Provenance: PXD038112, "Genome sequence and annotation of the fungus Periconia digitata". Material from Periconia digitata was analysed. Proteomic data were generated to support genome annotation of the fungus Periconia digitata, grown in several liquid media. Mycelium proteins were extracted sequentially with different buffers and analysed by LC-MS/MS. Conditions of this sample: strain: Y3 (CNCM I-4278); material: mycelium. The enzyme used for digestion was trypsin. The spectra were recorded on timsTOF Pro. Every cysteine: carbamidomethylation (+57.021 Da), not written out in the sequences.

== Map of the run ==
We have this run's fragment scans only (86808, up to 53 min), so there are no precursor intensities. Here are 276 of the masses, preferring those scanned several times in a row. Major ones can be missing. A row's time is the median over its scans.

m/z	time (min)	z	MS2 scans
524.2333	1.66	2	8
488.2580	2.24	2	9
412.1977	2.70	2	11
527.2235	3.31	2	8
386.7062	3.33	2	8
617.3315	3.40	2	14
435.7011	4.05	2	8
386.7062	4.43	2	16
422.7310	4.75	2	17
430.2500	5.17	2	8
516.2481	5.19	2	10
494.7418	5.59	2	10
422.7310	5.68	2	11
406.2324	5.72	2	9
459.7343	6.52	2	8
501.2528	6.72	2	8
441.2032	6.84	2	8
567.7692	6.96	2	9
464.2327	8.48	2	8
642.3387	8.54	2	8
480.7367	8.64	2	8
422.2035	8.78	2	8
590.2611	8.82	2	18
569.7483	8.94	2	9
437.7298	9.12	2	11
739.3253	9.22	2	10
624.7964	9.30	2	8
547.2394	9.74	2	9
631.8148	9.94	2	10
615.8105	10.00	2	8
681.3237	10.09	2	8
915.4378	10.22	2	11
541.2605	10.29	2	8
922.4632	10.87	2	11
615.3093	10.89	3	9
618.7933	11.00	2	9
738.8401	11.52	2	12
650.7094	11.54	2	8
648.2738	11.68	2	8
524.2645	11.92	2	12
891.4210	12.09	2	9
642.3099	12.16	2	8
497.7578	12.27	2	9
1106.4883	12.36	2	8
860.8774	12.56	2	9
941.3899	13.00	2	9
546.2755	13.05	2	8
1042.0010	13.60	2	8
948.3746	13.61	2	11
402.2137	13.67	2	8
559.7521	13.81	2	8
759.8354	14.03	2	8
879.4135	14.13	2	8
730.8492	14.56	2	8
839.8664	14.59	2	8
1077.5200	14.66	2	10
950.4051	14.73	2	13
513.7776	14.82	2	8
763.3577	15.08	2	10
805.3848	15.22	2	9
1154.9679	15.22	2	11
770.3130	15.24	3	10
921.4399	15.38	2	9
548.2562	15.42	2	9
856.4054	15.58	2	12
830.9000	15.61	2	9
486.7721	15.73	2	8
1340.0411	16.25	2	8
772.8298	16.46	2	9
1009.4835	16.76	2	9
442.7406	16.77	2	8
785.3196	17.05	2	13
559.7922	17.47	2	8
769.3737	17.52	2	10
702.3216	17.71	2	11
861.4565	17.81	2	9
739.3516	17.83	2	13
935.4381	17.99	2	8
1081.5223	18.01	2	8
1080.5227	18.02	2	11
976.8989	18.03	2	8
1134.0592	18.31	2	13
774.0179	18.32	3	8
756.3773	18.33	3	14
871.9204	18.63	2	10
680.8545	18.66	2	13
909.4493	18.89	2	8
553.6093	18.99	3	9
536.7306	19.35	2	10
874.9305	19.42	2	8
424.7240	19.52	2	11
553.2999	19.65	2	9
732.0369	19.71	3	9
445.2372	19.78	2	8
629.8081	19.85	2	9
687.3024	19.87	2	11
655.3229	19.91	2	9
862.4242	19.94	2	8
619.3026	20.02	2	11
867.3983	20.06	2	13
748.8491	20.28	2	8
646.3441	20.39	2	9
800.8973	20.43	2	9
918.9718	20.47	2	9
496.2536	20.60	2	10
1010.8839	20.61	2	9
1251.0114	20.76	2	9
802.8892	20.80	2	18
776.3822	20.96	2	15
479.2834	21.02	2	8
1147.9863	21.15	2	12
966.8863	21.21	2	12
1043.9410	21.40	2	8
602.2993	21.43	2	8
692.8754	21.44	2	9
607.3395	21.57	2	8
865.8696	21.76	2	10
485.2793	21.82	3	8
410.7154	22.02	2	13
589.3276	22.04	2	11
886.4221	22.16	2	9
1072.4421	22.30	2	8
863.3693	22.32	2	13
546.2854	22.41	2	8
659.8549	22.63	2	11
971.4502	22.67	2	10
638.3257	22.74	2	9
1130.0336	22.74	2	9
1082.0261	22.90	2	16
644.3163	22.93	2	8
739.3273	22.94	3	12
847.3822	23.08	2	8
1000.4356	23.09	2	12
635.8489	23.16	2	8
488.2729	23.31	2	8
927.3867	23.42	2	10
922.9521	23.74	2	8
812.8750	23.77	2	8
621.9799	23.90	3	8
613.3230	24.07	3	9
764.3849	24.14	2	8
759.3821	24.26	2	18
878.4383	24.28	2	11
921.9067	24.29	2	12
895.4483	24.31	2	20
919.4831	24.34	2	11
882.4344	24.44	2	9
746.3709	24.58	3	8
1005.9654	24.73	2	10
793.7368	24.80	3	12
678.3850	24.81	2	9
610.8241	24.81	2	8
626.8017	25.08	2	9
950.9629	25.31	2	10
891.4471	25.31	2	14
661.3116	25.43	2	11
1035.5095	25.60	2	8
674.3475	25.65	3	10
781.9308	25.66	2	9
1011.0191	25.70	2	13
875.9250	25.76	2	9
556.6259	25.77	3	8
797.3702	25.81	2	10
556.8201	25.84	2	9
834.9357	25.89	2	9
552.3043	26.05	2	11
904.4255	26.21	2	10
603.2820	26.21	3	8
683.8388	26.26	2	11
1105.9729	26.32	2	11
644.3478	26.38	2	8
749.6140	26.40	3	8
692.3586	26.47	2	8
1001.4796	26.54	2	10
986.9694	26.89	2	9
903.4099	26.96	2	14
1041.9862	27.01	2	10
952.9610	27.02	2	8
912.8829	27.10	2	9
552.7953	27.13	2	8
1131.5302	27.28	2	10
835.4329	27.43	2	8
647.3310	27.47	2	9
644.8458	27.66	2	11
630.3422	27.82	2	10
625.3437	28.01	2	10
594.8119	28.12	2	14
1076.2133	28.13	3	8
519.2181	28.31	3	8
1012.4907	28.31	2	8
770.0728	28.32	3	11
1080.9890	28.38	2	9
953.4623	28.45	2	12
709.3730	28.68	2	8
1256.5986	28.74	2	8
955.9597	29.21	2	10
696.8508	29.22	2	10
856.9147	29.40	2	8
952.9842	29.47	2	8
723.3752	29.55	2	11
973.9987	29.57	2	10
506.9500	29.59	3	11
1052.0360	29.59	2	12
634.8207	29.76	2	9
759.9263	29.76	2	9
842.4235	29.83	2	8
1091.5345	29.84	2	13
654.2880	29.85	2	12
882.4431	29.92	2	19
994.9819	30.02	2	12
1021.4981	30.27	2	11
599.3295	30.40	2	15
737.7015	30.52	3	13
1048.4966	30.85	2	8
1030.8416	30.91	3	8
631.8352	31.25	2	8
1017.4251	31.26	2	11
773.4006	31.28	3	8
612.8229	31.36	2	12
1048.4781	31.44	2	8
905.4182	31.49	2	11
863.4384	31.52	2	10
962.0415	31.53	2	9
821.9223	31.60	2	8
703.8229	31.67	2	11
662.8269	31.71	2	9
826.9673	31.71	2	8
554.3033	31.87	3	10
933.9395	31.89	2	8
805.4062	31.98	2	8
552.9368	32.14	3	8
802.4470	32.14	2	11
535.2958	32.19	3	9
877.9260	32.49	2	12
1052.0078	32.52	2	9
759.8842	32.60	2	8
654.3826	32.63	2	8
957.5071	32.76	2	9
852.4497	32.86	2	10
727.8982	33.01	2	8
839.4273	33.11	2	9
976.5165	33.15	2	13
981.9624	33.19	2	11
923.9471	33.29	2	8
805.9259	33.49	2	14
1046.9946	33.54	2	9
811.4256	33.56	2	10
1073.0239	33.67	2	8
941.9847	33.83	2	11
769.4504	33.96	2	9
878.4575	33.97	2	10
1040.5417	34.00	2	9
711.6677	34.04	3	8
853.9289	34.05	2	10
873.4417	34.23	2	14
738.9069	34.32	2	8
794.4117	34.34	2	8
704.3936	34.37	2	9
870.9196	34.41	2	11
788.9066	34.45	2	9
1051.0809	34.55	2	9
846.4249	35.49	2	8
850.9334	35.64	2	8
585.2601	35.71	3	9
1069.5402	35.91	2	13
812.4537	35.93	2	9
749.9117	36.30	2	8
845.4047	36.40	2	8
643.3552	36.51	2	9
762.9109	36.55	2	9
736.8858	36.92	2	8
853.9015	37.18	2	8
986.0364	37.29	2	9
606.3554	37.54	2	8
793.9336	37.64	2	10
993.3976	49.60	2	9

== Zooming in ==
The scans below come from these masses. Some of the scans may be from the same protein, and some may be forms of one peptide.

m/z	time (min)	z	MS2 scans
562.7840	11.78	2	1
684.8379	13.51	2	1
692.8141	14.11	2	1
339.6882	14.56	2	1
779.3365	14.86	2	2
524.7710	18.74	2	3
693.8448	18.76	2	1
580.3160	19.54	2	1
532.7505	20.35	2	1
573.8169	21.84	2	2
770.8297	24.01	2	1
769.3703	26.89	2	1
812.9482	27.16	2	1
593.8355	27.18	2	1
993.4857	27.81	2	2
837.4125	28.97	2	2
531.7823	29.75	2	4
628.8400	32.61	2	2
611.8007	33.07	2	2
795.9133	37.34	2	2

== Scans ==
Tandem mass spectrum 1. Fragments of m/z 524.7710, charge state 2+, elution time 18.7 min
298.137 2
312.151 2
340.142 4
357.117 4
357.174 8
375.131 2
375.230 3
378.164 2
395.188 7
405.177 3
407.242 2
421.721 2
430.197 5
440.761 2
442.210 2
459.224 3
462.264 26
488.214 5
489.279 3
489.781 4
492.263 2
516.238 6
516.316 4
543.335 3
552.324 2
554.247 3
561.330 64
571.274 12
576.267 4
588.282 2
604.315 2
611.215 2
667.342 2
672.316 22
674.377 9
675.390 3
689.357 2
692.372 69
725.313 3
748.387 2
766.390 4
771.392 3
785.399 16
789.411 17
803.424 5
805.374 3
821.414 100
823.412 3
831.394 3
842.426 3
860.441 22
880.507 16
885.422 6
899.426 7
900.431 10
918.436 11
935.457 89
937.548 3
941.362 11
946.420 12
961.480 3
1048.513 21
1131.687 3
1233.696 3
Rank 1: INEMVSSLR (prob. 0.99)
Protein: histidine kinase (PDIGIT_LOCUS12871, A0A9W4XQ99)
Fragment annotation: 375.23 y3 +SLR; 462.26 y4 +S; 561.33 y5 +V; 692.37 y6 +M; 821.41 y7 +E; 935.46 y8 +N; 357.17 b3 +INE; 488.21 b4 +M; 918.44 y8-NH3; 459.22 y8-H2O 2+; 375.13 internal NEM; 405.18 internal MVSS

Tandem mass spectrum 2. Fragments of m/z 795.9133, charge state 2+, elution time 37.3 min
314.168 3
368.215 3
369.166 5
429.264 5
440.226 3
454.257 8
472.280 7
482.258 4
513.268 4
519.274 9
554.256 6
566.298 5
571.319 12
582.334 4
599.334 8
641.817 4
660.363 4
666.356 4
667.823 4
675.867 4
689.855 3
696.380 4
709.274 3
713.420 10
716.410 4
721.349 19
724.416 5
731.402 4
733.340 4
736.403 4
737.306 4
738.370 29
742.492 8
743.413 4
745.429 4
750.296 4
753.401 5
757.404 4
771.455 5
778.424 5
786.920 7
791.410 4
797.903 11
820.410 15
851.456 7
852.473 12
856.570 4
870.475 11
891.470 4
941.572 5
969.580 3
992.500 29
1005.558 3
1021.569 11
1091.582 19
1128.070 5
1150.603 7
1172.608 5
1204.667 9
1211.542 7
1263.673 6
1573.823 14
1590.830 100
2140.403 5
Rank 1: EIGSIVTAVAMGDLSK (prob. 0.99)
Protein: histidine kinase (PDIGIT_LOCUS12871, A0A9W4XQ99)
Fragment annotation: 519.27 y5; 721.35 y7 +AM; 820.41 y8 +V; 891.47 y9 +A; 992.50 y10 +T; 1091.58 y11 +V; 1204.67 y12 +I; 731.40 y15 2+ +IGS; 599.33 b6; 870.48 b9 +TAV; 666.36 y14-NH3 2+; 482.26 b5-H2O; 753.40 b8-H2O; 852.47 b9-H2O; 786.92 parent-H2O 2+; 1590.83 parent

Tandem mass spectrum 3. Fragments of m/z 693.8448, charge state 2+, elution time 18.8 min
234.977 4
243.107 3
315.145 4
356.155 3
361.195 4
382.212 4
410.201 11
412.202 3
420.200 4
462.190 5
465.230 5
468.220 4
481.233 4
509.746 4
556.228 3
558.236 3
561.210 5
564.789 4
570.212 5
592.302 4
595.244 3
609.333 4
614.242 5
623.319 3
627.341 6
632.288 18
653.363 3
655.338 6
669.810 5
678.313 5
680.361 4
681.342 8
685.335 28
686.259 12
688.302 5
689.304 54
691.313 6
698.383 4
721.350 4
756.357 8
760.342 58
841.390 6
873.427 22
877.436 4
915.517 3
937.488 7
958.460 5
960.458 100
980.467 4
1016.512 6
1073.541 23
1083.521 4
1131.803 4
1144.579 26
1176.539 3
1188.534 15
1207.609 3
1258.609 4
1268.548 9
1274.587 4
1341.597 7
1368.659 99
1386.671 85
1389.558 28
Rank 1: QNAISLAGPDSADK (prob. 0.99)
Protein: histidine kinase (PDIGIT_LOCUS12871, A0A9W4XQ99)
Fragment annotation: 632.29 y6; 689.30 y7 +G; 760.34 y8 +A; 873.43 y9 +L; 960.46 y10 +S; 1073.54 y11 +I; 1144.58 y12 +A; 1258.61 y13 +N; 243.11 b2 +QN; 627.34 b6; 698.38 b7 +A; 410.20 b4-NH3; 609.33 b6-H2O; 685.34 parent-NH3 2+; 1386.67 parent

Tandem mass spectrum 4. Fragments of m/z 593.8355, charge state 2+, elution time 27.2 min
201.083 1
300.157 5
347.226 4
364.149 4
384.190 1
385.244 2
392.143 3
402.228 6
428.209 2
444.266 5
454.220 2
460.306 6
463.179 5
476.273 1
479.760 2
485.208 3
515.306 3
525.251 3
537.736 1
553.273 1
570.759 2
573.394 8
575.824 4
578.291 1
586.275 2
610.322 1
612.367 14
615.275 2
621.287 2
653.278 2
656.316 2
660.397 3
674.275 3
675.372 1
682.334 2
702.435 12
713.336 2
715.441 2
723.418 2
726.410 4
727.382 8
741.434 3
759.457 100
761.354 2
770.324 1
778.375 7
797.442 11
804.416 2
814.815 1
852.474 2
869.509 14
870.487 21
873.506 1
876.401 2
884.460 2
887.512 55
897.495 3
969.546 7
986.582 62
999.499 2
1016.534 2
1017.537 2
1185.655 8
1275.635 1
Rank 1: AEVQGEILSLK (prob. 0.99)
Protein: histidine kinase (PDIGIT_LOCUS12871, A0A9W4XQ99)
Fragment annotation: 347.23 y3 +SLK; 460.31 y4 +L; 573.39 y5 +I; 702.44 y6 +E; 759.46 y7 +G; 887.51 y8 +Q; 444.27 y8 2+; 986.58 y9 +V; 201.08 b2 +AE; 300.16 b3 +V; 428.21 b4 +Q; 869.51 y8-H2O; 870.49 y8-NH3; 969.55 y9-NH3

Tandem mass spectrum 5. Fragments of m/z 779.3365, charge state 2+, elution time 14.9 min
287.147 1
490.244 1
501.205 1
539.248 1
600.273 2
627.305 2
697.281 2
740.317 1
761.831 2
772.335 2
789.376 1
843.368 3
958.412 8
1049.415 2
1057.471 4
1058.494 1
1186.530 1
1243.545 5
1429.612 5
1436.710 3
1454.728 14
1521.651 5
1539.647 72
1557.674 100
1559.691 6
Rank 1: QWGEVDDTHDVEK (prob. 0.90)
Protein: ATP synthase mitochondrial F1 complex assembly factor 2 (PDIGIT_LOCUS9737, A0A9W4XM33)
Fragment annotation: 490.24 y4; 627.31 y5 +H; 843.37 y7 +DT; 958.41 y8 +D; 1057.47 y9 +V; 1186.53 y10 +E; 1243.55 y11 +G; 1429.61 y12 +W; 501.21 b4; 600.27 b5 +V; 697.28 b6-H2O; 287.15 a2; 1557.67 parent

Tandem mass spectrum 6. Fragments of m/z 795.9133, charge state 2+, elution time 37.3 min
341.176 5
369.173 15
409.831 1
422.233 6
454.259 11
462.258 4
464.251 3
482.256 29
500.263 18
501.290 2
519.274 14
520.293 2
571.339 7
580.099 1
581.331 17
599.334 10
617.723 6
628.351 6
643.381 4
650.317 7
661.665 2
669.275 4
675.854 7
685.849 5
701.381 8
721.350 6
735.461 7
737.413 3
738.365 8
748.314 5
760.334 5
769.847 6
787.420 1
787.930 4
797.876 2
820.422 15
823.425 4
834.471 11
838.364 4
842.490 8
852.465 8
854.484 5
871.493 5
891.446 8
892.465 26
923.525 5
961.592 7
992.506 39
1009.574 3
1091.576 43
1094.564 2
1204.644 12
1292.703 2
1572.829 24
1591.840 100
Same precursor as scan 2 and at about the same time. Recurring here: that scan's b6, y5, y7, y8, y10, y11 and y12.
Rank 1: EIGSIVTAVAMGDLSK (prob. 0.99)
Protein: histidine kinase (PDIGIT_LOCUS12871, A0A9W4XQ99)
Fragment annotation: 462.26 y4; 519.27 y5 +G; 650.32 y6 +M; 721.35 y7 +A; 820.42 y8 +V; 891.45 y9 +A; 992.51 y10 +T; 1091.58 y11 +V; 1204.64 y12 +I; 500.26 b5; 599.33 b6 +V; 369.17 b4-H2O; 482.26 b5-H2O; 581.33 b6-H2O; 852.47 b9-H2O; 923.53 b10-H2O; 571.34 a6; 787.42 parent-NH3 2+

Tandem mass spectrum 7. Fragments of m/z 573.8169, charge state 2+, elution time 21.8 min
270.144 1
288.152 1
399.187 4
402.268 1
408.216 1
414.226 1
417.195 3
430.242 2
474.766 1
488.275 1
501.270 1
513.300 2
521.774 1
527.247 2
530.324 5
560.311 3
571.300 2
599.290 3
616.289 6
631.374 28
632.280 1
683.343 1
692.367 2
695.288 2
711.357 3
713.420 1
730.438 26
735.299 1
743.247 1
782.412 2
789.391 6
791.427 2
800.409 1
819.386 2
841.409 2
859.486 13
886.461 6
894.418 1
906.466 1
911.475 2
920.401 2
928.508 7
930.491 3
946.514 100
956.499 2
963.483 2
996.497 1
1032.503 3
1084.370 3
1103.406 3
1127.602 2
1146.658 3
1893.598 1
Rank 1: SISEVTQAIAK (prob. 0.99)
Protein: histidine kinase (PDIGIT_LOCUS12871, A0A9W4XQ99)
Fragment annotation: 402.27 y4; 530.32 y5 +Q; 631.37 y6 +T; 730.44 y7 +V; 859.49 y8 +E; 430.24 y8 2+; 946.51 y9 +S; 288.15 b3 +SIS; 417.20 b4 +E; 513.30 y5-NH3; 713.42 y7-NH3; 928.51 y9-H2O; 270.14 b3-H2O; 399.19 b4-H2O; 599.29 b6-H2O; 911.48 b9-H2O

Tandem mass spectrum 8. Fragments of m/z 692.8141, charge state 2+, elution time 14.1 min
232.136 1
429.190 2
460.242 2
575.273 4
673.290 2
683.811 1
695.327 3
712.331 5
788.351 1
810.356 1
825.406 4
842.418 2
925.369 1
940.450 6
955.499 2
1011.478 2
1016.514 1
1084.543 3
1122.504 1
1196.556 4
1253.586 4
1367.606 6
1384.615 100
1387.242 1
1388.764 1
Rank 1: MGGQADIHDIDGR (prob. 0.99)
Protein: histidine kinase (PDIGIT_LOCUS12871, A0A9W4XQ99)
Fragment annotation: 232.14 y2 +GR; 460.24 y4 +ID; 575.27 y5 +D; 712.33 y6 +H; 825.41 y7 +I; 940.45 y8 +D; 1011.48 y9 +A; 1196.56 y11 +GQ; 1253.59 y12 +G; 673.29 b7; 810.36 b8 +H; 925.37 b9 +D; 1122.50 y10-NH3; 683.81 parent-H2O 2+; 1384.62 parent

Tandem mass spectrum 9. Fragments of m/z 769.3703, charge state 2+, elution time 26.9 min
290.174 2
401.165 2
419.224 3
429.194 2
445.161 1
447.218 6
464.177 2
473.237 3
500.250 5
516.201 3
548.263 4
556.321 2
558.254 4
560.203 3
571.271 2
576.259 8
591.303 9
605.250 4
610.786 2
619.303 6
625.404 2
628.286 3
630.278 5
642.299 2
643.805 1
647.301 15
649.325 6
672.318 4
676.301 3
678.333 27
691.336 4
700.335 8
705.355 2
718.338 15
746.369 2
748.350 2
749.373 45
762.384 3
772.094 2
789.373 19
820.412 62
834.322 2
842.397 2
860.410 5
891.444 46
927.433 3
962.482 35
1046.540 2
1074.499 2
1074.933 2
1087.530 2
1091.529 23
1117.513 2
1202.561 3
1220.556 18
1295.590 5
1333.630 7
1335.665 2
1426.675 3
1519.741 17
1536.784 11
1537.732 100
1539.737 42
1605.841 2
Rank 1: FGIEEAAAASSTEVR (prob. 0.99)
Protein: ATP synthase mitochondrial F1 complex assembly factor 2 (PDIGIT_LOCUS9737, A0A9W4XM33)
Fragment annotation: 591.30 y5; 678.33 y6 +S; 749.37 y7 +A; 820.41 y8 +A; 891.44 y9 +A; 962.48 y10 +A; 1091.53 y11 +E; 1220.56 y12 +E; 610.79 y12 2+; 1333.63 y13 +I; 447.22 b4; 576.26 b5 +E; 647.30 b6 +A; 718.34 b7 +A; 789.37 b8 +A; 860.41 b9 +A; 473.24 y10-NH3 2+; 1074.50 y11-NH3; 1202.56 y12-H2O; 558.25 b5-H2O; 700.34 b7-H2O; 842.40 b9-H2O; 1117.51 b12-H2O; 419.22 a4; 548.26 a5; 619.30 a6; 1537.73 parent; 401.17 internal EEAA; 429.19 internal GIEE

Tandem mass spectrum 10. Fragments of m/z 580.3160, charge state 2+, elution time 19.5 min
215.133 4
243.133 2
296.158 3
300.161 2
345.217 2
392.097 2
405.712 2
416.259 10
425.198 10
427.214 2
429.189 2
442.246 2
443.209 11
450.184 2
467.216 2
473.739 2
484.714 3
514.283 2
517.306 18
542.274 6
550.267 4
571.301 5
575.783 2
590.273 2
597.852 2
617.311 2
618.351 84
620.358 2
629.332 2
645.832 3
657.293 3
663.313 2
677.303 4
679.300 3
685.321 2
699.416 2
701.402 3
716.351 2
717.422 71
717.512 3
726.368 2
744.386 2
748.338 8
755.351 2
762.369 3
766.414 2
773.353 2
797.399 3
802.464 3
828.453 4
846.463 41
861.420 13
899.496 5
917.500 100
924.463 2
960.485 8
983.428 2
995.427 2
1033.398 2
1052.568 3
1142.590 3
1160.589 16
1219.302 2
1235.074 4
Rank 1: EIAEVTTAVAR (prob. 0.99)
Protein: histidine kinase (PDIGIT_LOCUS12871, A0A9W4XQ99)
Fragment annotation: 416.26 y4; 517.31 y5 +T; 618.35 y6 +T; 717.42 y7 +V; 846.46 y8 +E; 917.50 y9 +A; 243.13 b2 +EI; 443.21 b4 +AE; 542.27 b5 +V; 699.42 y7-H2O; 828.45 y8-H2O; 899.50 y9-H2O; 296.16 b3-H2O; 425.20 b4-H2O; 726.37 b7-H2O; 797.40 b8-H2O; 514.28 a5

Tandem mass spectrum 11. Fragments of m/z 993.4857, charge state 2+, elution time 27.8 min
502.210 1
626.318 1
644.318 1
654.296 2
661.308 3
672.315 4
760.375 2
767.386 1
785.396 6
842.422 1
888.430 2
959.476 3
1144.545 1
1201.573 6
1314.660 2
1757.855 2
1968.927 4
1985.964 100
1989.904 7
Rank 1: EVGTDGILGGQAQVDNVEGK (prob. 0.90)
Protein: histidine kinase (PDIGIT_LOCUS12871, A0A9W4XQ99)
Fragment annotation: 661.31 y6; 760.38 y7 +V; 888.43 y8 +Q; 959.48 y9 +A; 1144.55 y11 +GQ; 1201.57 y12 +G; 1314.66 y13 +L; 1757.86 y18; 502.21 b5; 672.32 b7 +GI; 785.40 b8 +L; 842.42 b9 +G; 654.30 b7-H2O; 767.39 b8-H2O; 644.32 a7; 1985.96 parent

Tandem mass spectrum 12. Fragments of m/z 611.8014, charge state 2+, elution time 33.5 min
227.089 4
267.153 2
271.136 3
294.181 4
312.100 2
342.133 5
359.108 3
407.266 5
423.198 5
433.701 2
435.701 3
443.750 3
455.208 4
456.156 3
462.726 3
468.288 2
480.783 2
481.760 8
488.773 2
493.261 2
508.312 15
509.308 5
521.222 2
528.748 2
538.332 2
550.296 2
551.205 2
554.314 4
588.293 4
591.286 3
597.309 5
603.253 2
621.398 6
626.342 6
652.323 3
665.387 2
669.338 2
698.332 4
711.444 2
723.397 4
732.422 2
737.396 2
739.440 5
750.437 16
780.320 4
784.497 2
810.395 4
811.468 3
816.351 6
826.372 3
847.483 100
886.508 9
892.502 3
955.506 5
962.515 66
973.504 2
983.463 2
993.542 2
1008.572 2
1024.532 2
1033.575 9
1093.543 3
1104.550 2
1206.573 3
Rank 1: EMDPEITLFK (prob. 0.99)
Protein: histidine kinase (PDIGIT_LOCUS12871, A0A9W4XQ99)
Fragment annotation: 294.18 y2 +FK; 407.27 y3 +L; 508.31 y4 +T; 621.40 y5 +I; 750.44 y6 +E; 847.48 y7 +P; 962.52 y8 +D; 481.76 y8 2+; 1093.54 y9 +M; 816.35 b7; 732.42 y6-H2O; 554.31 internal PEITL

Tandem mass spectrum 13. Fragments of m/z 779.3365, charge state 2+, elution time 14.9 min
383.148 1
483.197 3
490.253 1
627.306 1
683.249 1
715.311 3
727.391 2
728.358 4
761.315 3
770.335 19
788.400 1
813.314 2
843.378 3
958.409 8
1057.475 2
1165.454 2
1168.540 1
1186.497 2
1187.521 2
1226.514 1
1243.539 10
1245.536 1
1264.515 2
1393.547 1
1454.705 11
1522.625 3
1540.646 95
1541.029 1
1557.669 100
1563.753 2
Same precursor as scan 5 and at about the same time. The peaks in common include that scan's y4, y5, y7, y8, y9 and y11.
Rank 1: QWGEVDDTHDVEK (prob. 0.99)
Protein: ATP synthase mitochondrial F1 complex assembly factor 2 (PDIGIT_LOCUS9737, A0A9W4XM33)
Fragment annotation: 490.25 y4; 627.31 y5 +H; 728.36 y6 +T; 843.38 y7 +D; 958.41 y8 +D; 1057.48 y9 +V; 1243.54 y11 +GE; 715.31 b6; 1226.51 y11-NH3; 483.20 b4-H2O; 813.31 b7-NH3; 1165.45 b10-H2O; 1264.52 b11-H2O; 1393.55 b12-H2O; 770.34 parent-H2O 2+; 1557.67 parent

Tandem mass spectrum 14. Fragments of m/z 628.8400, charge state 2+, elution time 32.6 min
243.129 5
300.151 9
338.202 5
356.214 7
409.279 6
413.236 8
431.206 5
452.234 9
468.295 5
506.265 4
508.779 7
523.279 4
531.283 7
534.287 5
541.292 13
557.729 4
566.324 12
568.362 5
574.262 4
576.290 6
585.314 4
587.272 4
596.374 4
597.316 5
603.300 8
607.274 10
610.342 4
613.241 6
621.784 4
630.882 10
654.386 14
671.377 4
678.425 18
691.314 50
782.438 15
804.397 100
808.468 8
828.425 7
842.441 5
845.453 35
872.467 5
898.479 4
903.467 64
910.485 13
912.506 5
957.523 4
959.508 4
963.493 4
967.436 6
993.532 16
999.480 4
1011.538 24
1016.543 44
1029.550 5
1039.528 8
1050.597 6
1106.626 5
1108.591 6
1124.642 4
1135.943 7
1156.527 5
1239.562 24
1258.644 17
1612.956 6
Rank 1: GEILQLQQTIN (prob. 0.99)
Protein: histidine kinase (PDIGIT_LOCUS12871, A0A9W4XQ99)
Fragment annotation: 603.30 y5; 957.52 y8 +LQL; 300.15 b3 +GEI; 413.24 b4 +L; 541.29 b5 +Q; 654.39 b6 +L; 782.44 b7 +Q; 910.49 b8 +Q; 1011.54 b9 +T; 1124.64 b10 +I; 523.28 b5-H2O; 993.53 b9-H2O; 1106.63 b10-H2O

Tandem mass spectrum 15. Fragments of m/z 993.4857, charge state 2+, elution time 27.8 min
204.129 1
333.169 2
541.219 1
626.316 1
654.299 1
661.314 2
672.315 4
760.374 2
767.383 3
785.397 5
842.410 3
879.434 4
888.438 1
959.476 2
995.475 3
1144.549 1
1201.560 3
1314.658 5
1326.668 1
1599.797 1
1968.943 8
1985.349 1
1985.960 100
Same precursor as scan 11 and at about the same time. Shared peaks include that scan's b9, y6, y7, y8, y9, y11, y12 and y13.
Rank 1: EVGTDGILGGQAQVDNVEGK (prob. 0.90)
Protein: histidine kinase (PDIGIT_LOCUS12871, A0A9W4XQ99)
Fragment annotation: 204.13 y2 +GK; 333.17 y3 +E; 661.31 y6 +DNV; 760.37 y7 +V; 888.44 y8 +Q; 959.48 y9 +A; 1144.55 y11 +GQ; 1201.56 y12 +G; 1314.66 y13 +L; 1599.80 y16 +DGI; 879.43 y18 2+ +GT; 672.32 b7; 785.40 b8 +L; 842.41 b9 +G; 541.22 b6-H2O; 654.30 b7-H2O; 767.38 b8-H2O; 1985.96 parent

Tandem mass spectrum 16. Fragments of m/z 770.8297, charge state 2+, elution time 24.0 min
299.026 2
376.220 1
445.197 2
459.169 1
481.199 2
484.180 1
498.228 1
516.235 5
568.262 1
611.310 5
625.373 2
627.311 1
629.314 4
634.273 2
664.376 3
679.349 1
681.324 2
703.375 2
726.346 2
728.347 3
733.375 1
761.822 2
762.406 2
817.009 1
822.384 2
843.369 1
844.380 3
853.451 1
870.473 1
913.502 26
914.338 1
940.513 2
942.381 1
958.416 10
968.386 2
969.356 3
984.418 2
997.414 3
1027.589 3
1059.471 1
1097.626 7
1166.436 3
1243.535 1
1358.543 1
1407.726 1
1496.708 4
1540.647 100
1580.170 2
Relative to scan 5, the neutral mass is about 17.01 Da lighter. The peaks in common include that scan's y5, y7, y8 and y11. Shifted by that mass: that scan's b4 to 484.18.
Rank 1: [Gln->pyro-Glu]-QWGEVDDTHDVEK (prob. 0.90)
Protein: ATP synthase mitochondrial F1 complex assembly factor 2 (PDIGIT_LOCUS9737, A0A9W4XM33)
Fragment annotation: 627.31 y5; 728.35 y6 +T; 843.37 y7 +D; 958.42 y8 +D; 1243.54 y11 +GEV; 484.18 b4; 914.34 b8; 1166.44 b10 +HD; 761.82 parent-H2O 2+; 1540.65 parent

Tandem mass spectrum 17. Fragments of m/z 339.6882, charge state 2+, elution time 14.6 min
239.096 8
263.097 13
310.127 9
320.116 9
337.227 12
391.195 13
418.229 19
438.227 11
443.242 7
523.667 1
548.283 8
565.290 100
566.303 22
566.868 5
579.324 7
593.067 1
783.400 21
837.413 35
Rank 1: unassigned

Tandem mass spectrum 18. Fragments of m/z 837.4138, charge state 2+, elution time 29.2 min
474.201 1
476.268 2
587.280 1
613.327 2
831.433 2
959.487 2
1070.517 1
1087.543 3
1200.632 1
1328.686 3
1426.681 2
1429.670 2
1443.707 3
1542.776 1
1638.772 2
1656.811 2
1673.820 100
Rank 1: MVDQLQQFAHEVTK (prob. 0.99)
Protein: histidine kinase (PDIGIT_LOCUS12871, A0A9W4XQ99)
Fragment annotation: 476.27 y4; 613.33 y5 +H; 831.43 y7 +FA; 959.49 y8 +Q; 1087.54 y9 +Q; 1200.63 y10 +L; 1328.69 y11 +Q; 1443.71 y12 +D; 1542.78 y13 +V; 474.20 b4; 587.28 b5 +L; 1426.68 b12; 1070.52 y9-NH3; 1673.82 parent

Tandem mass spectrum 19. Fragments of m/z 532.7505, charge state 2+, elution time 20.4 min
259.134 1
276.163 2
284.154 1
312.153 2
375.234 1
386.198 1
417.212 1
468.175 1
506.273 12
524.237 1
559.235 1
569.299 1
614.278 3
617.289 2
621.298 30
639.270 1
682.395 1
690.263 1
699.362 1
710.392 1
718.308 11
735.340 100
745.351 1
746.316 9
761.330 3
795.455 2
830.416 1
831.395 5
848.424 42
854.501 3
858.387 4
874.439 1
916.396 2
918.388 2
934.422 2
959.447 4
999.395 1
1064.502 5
Rank 1: DTINDMVTR (prob. 0.99)
Protein: histidine kinase (PDIGIT_LOCUS12871, A0A9W4XQ99)
Fragment annotation: 276.16 y2 +TR; 375.23 y3 +V; 506.27 y4 +M; 621.30 y5 +D; 735.34 y6 +N; 848.42 y7 +I; 559.24 b5; 690.26 b6 +M; 259.13 y2-NH3; 718.31 y6-NH3; 830.42 y7-H2O; 831.40 y7-NH3; 312.15 b3-H2O; 524.24 parent-NH3 2+; 1064.50 parent

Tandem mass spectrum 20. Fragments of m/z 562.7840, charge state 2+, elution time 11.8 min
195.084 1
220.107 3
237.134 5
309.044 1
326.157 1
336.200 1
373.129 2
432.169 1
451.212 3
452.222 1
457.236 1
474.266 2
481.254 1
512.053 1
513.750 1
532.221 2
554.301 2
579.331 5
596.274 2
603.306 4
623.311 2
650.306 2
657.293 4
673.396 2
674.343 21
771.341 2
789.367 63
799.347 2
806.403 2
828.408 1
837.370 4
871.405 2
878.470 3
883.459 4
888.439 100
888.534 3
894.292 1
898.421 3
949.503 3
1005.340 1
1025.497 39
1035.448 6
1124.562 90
Rank 1: VHVDAEGEIR (prob. 0.99)
Protein: histidine kinase (PDIGIT_LOCUS12871, A0A9W4XQ99)
Fragment annotation: 474.27 y4; 603.31 y5 +E; 674.34 y6 +A; 789.37 y7 +D; 888.44 y8 +V; 1025.50 y9 +H; 237.13 b2 +VH; 336.20 b3 +V; 326.16 b6 2+ +DAE; 837.37 b8 +GE; 457.24 y4-NH3; 871.41 y8-NH3; 1124.56 parent

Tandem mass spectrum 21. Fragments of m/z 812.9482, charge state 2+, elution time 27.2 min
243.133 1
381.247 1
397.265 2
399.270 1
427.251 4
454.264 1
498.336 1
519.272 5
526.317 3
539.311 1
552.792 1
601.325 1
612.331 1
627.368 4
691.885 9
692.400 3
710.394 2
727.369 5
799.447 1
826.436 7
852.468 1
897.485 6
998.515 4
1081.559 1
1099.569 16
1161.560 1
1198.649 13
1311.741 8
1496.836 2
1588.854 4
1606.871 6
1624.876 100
Rank 1: EIAIVTTAVAHGDLSK (prob. 0.99)
Protein: histidine kinase (PDIGIT_LOCUS12871, A0A9W4XQ99)
Fragment annotation: 519.27 y5; 727.37 y7 +AH; 826.44 y8 +V; 897.49 y9 +A; 998.52 y10 +T; 1099.57 y11 +T; 1198.65 y12 +V; 1311.74 y13 +I; 691.89 y14 2+ +A; 243.13 b2 +EI; 427.25 b4 +AI; 526.32 b5 +V; 627.37 b6 +T; 799.45 b8 +TA; 1081.56 y11-H2O; 710.39 b7-H2O; 1624.88 parent

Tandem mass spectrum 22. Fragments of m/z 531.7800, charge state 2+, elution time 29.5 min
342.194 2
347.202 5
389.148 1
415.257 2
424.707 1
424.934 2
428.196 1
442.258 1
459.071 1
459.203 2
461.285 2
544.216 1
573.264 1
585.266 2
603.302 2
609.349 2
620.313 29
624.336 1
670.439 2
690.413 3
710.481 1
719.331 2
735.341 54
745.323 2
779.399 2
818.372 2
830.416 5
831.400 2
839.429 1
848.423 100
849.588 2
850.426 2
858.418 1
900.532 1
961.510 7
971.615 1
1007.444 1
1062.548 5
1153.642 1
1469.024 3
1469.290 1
Rank 1: unidentified

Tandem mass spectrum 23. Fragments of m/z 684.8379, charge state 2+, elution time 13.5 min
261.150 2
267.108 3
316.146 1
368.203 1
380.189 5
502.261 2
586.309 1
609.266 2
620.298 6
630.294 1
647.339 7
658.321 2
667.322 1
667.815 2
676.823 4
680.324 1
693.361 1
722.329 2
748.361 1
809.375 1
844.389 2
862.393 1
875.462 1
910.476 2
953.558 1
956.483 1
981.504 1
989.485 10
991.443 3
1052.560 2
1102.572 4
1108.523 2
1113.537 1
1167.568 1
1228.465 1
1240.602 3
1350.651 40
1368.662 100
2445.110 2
Rank 1: EHIDNLSAEVNK (prob. 0.99)
Protein: histidine kinase (PDIGIT_LOCUS12871, A0A9W4XQ99)
Fragment annotation: 647.34 y6; 989.49 y9 +DNL; 1102.57 y10 +I; 267.11 b2 +EH; 380.19 b3 +I; 609.27 b5 +DN; 809.38 b7 +LS; 1108.52 b10 +AEV; 862.39 b8-H2O; 991.44 b9-H2O; 1368.66 parent

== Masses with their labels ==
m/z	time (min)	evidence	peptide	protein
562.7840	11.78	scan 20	VHVDAEGEIR	histidine kinase (A0A9W4XQ99)
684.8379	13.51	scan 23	EHIDNLSAEVNK	histidine kinase (A0A9W4XQ99)
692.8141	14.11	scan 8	MGGQADIHDIDGR	histidine kinase (A0A9W4XQ99)
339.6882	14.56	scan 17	unknown	-
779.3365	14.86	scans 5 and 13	QWGEVDDTHDVEK	ATP synthase mitochondrial F1 complex assembly factor 2 (A0A9W4XM33)
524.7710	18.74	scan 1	INEMVSSLR	histidine kinase (A0A9W4XQ99)
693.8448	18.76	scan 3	QNAISLAGPDSADK	histidine kinase (A0A9W4XQ99)
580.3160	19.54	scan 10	EIAEVTTAVAR	histidine kinase (A0A9W4XQ99)
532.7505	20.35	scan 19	DTINDMVTR	histidine kinase (A0A9W4XQ99)
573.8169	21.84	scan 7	SISEVTQAIAK	histidine kinase (A0A9W4XQ99)
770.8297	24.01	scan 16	[Gln->pyro-Glu]-QWGEVDDTHDVEK	ATP synthase mitochondrial F1 complex assembly factor 2 (A0A9W4XM33)
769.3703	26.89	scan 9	FGIEEAAAASSTEVR	ATP synthase mitochondrial F1 complex assembly factor 2 (A0A9W4XM33)
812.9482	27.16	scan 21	EIAIVTTAVAHGDLSK	histidine kinase (A0A9W4XQ99)
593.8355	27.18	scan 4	AEVQGEILSLK	histidine kinase (A0A9W4XQ99)
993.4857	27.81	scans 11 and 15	EVGTDGILGGQAQVDNVEGK	histidine kinase (A0A9W4XQ99)
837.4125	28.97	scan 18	MVDQLQQFAHEVTK	histidine kinase (A0A9W4XQ99)
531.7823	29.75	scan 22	unknown	-
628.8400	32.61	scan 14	GEILQLQQTIN	histidine kinase (A0A9W4XQ99)
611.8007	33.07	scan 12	EMDPEITLFK	histidine kinase (A0A9W4XQ99)
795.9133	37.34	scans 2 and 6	EIGSIVTAVAMGDLSK	histidine kinase (A0A9W4XQ99)

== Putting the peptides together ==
- Scans 1, 2, 3, 4, 6, 7, 8, 10, 11, 12, 14, 15, 18, 19, 20, 21 and 23: 15 peptides of histidine kinase (PDIGIT_LOCUS12871, A0A9W4XQ99). These scans cover residues 39-52, 166-177, 216-231, 239-248, 311-326, 334-344, 438-451, 495-505, 514-524, 547-566, 587-597, 604-613, 617-625, 646-658 and 710-718 of its 1334 residues.
- Scans 5, 9, 13 and 16: 2 peptides of ATP synthase mitochondrial F1 complex assembly factor 2 (PDIGIT_LOCUS9737, A0A9W4XM33). These scans cover residues 319-333 and 338-350 of its 368 residues.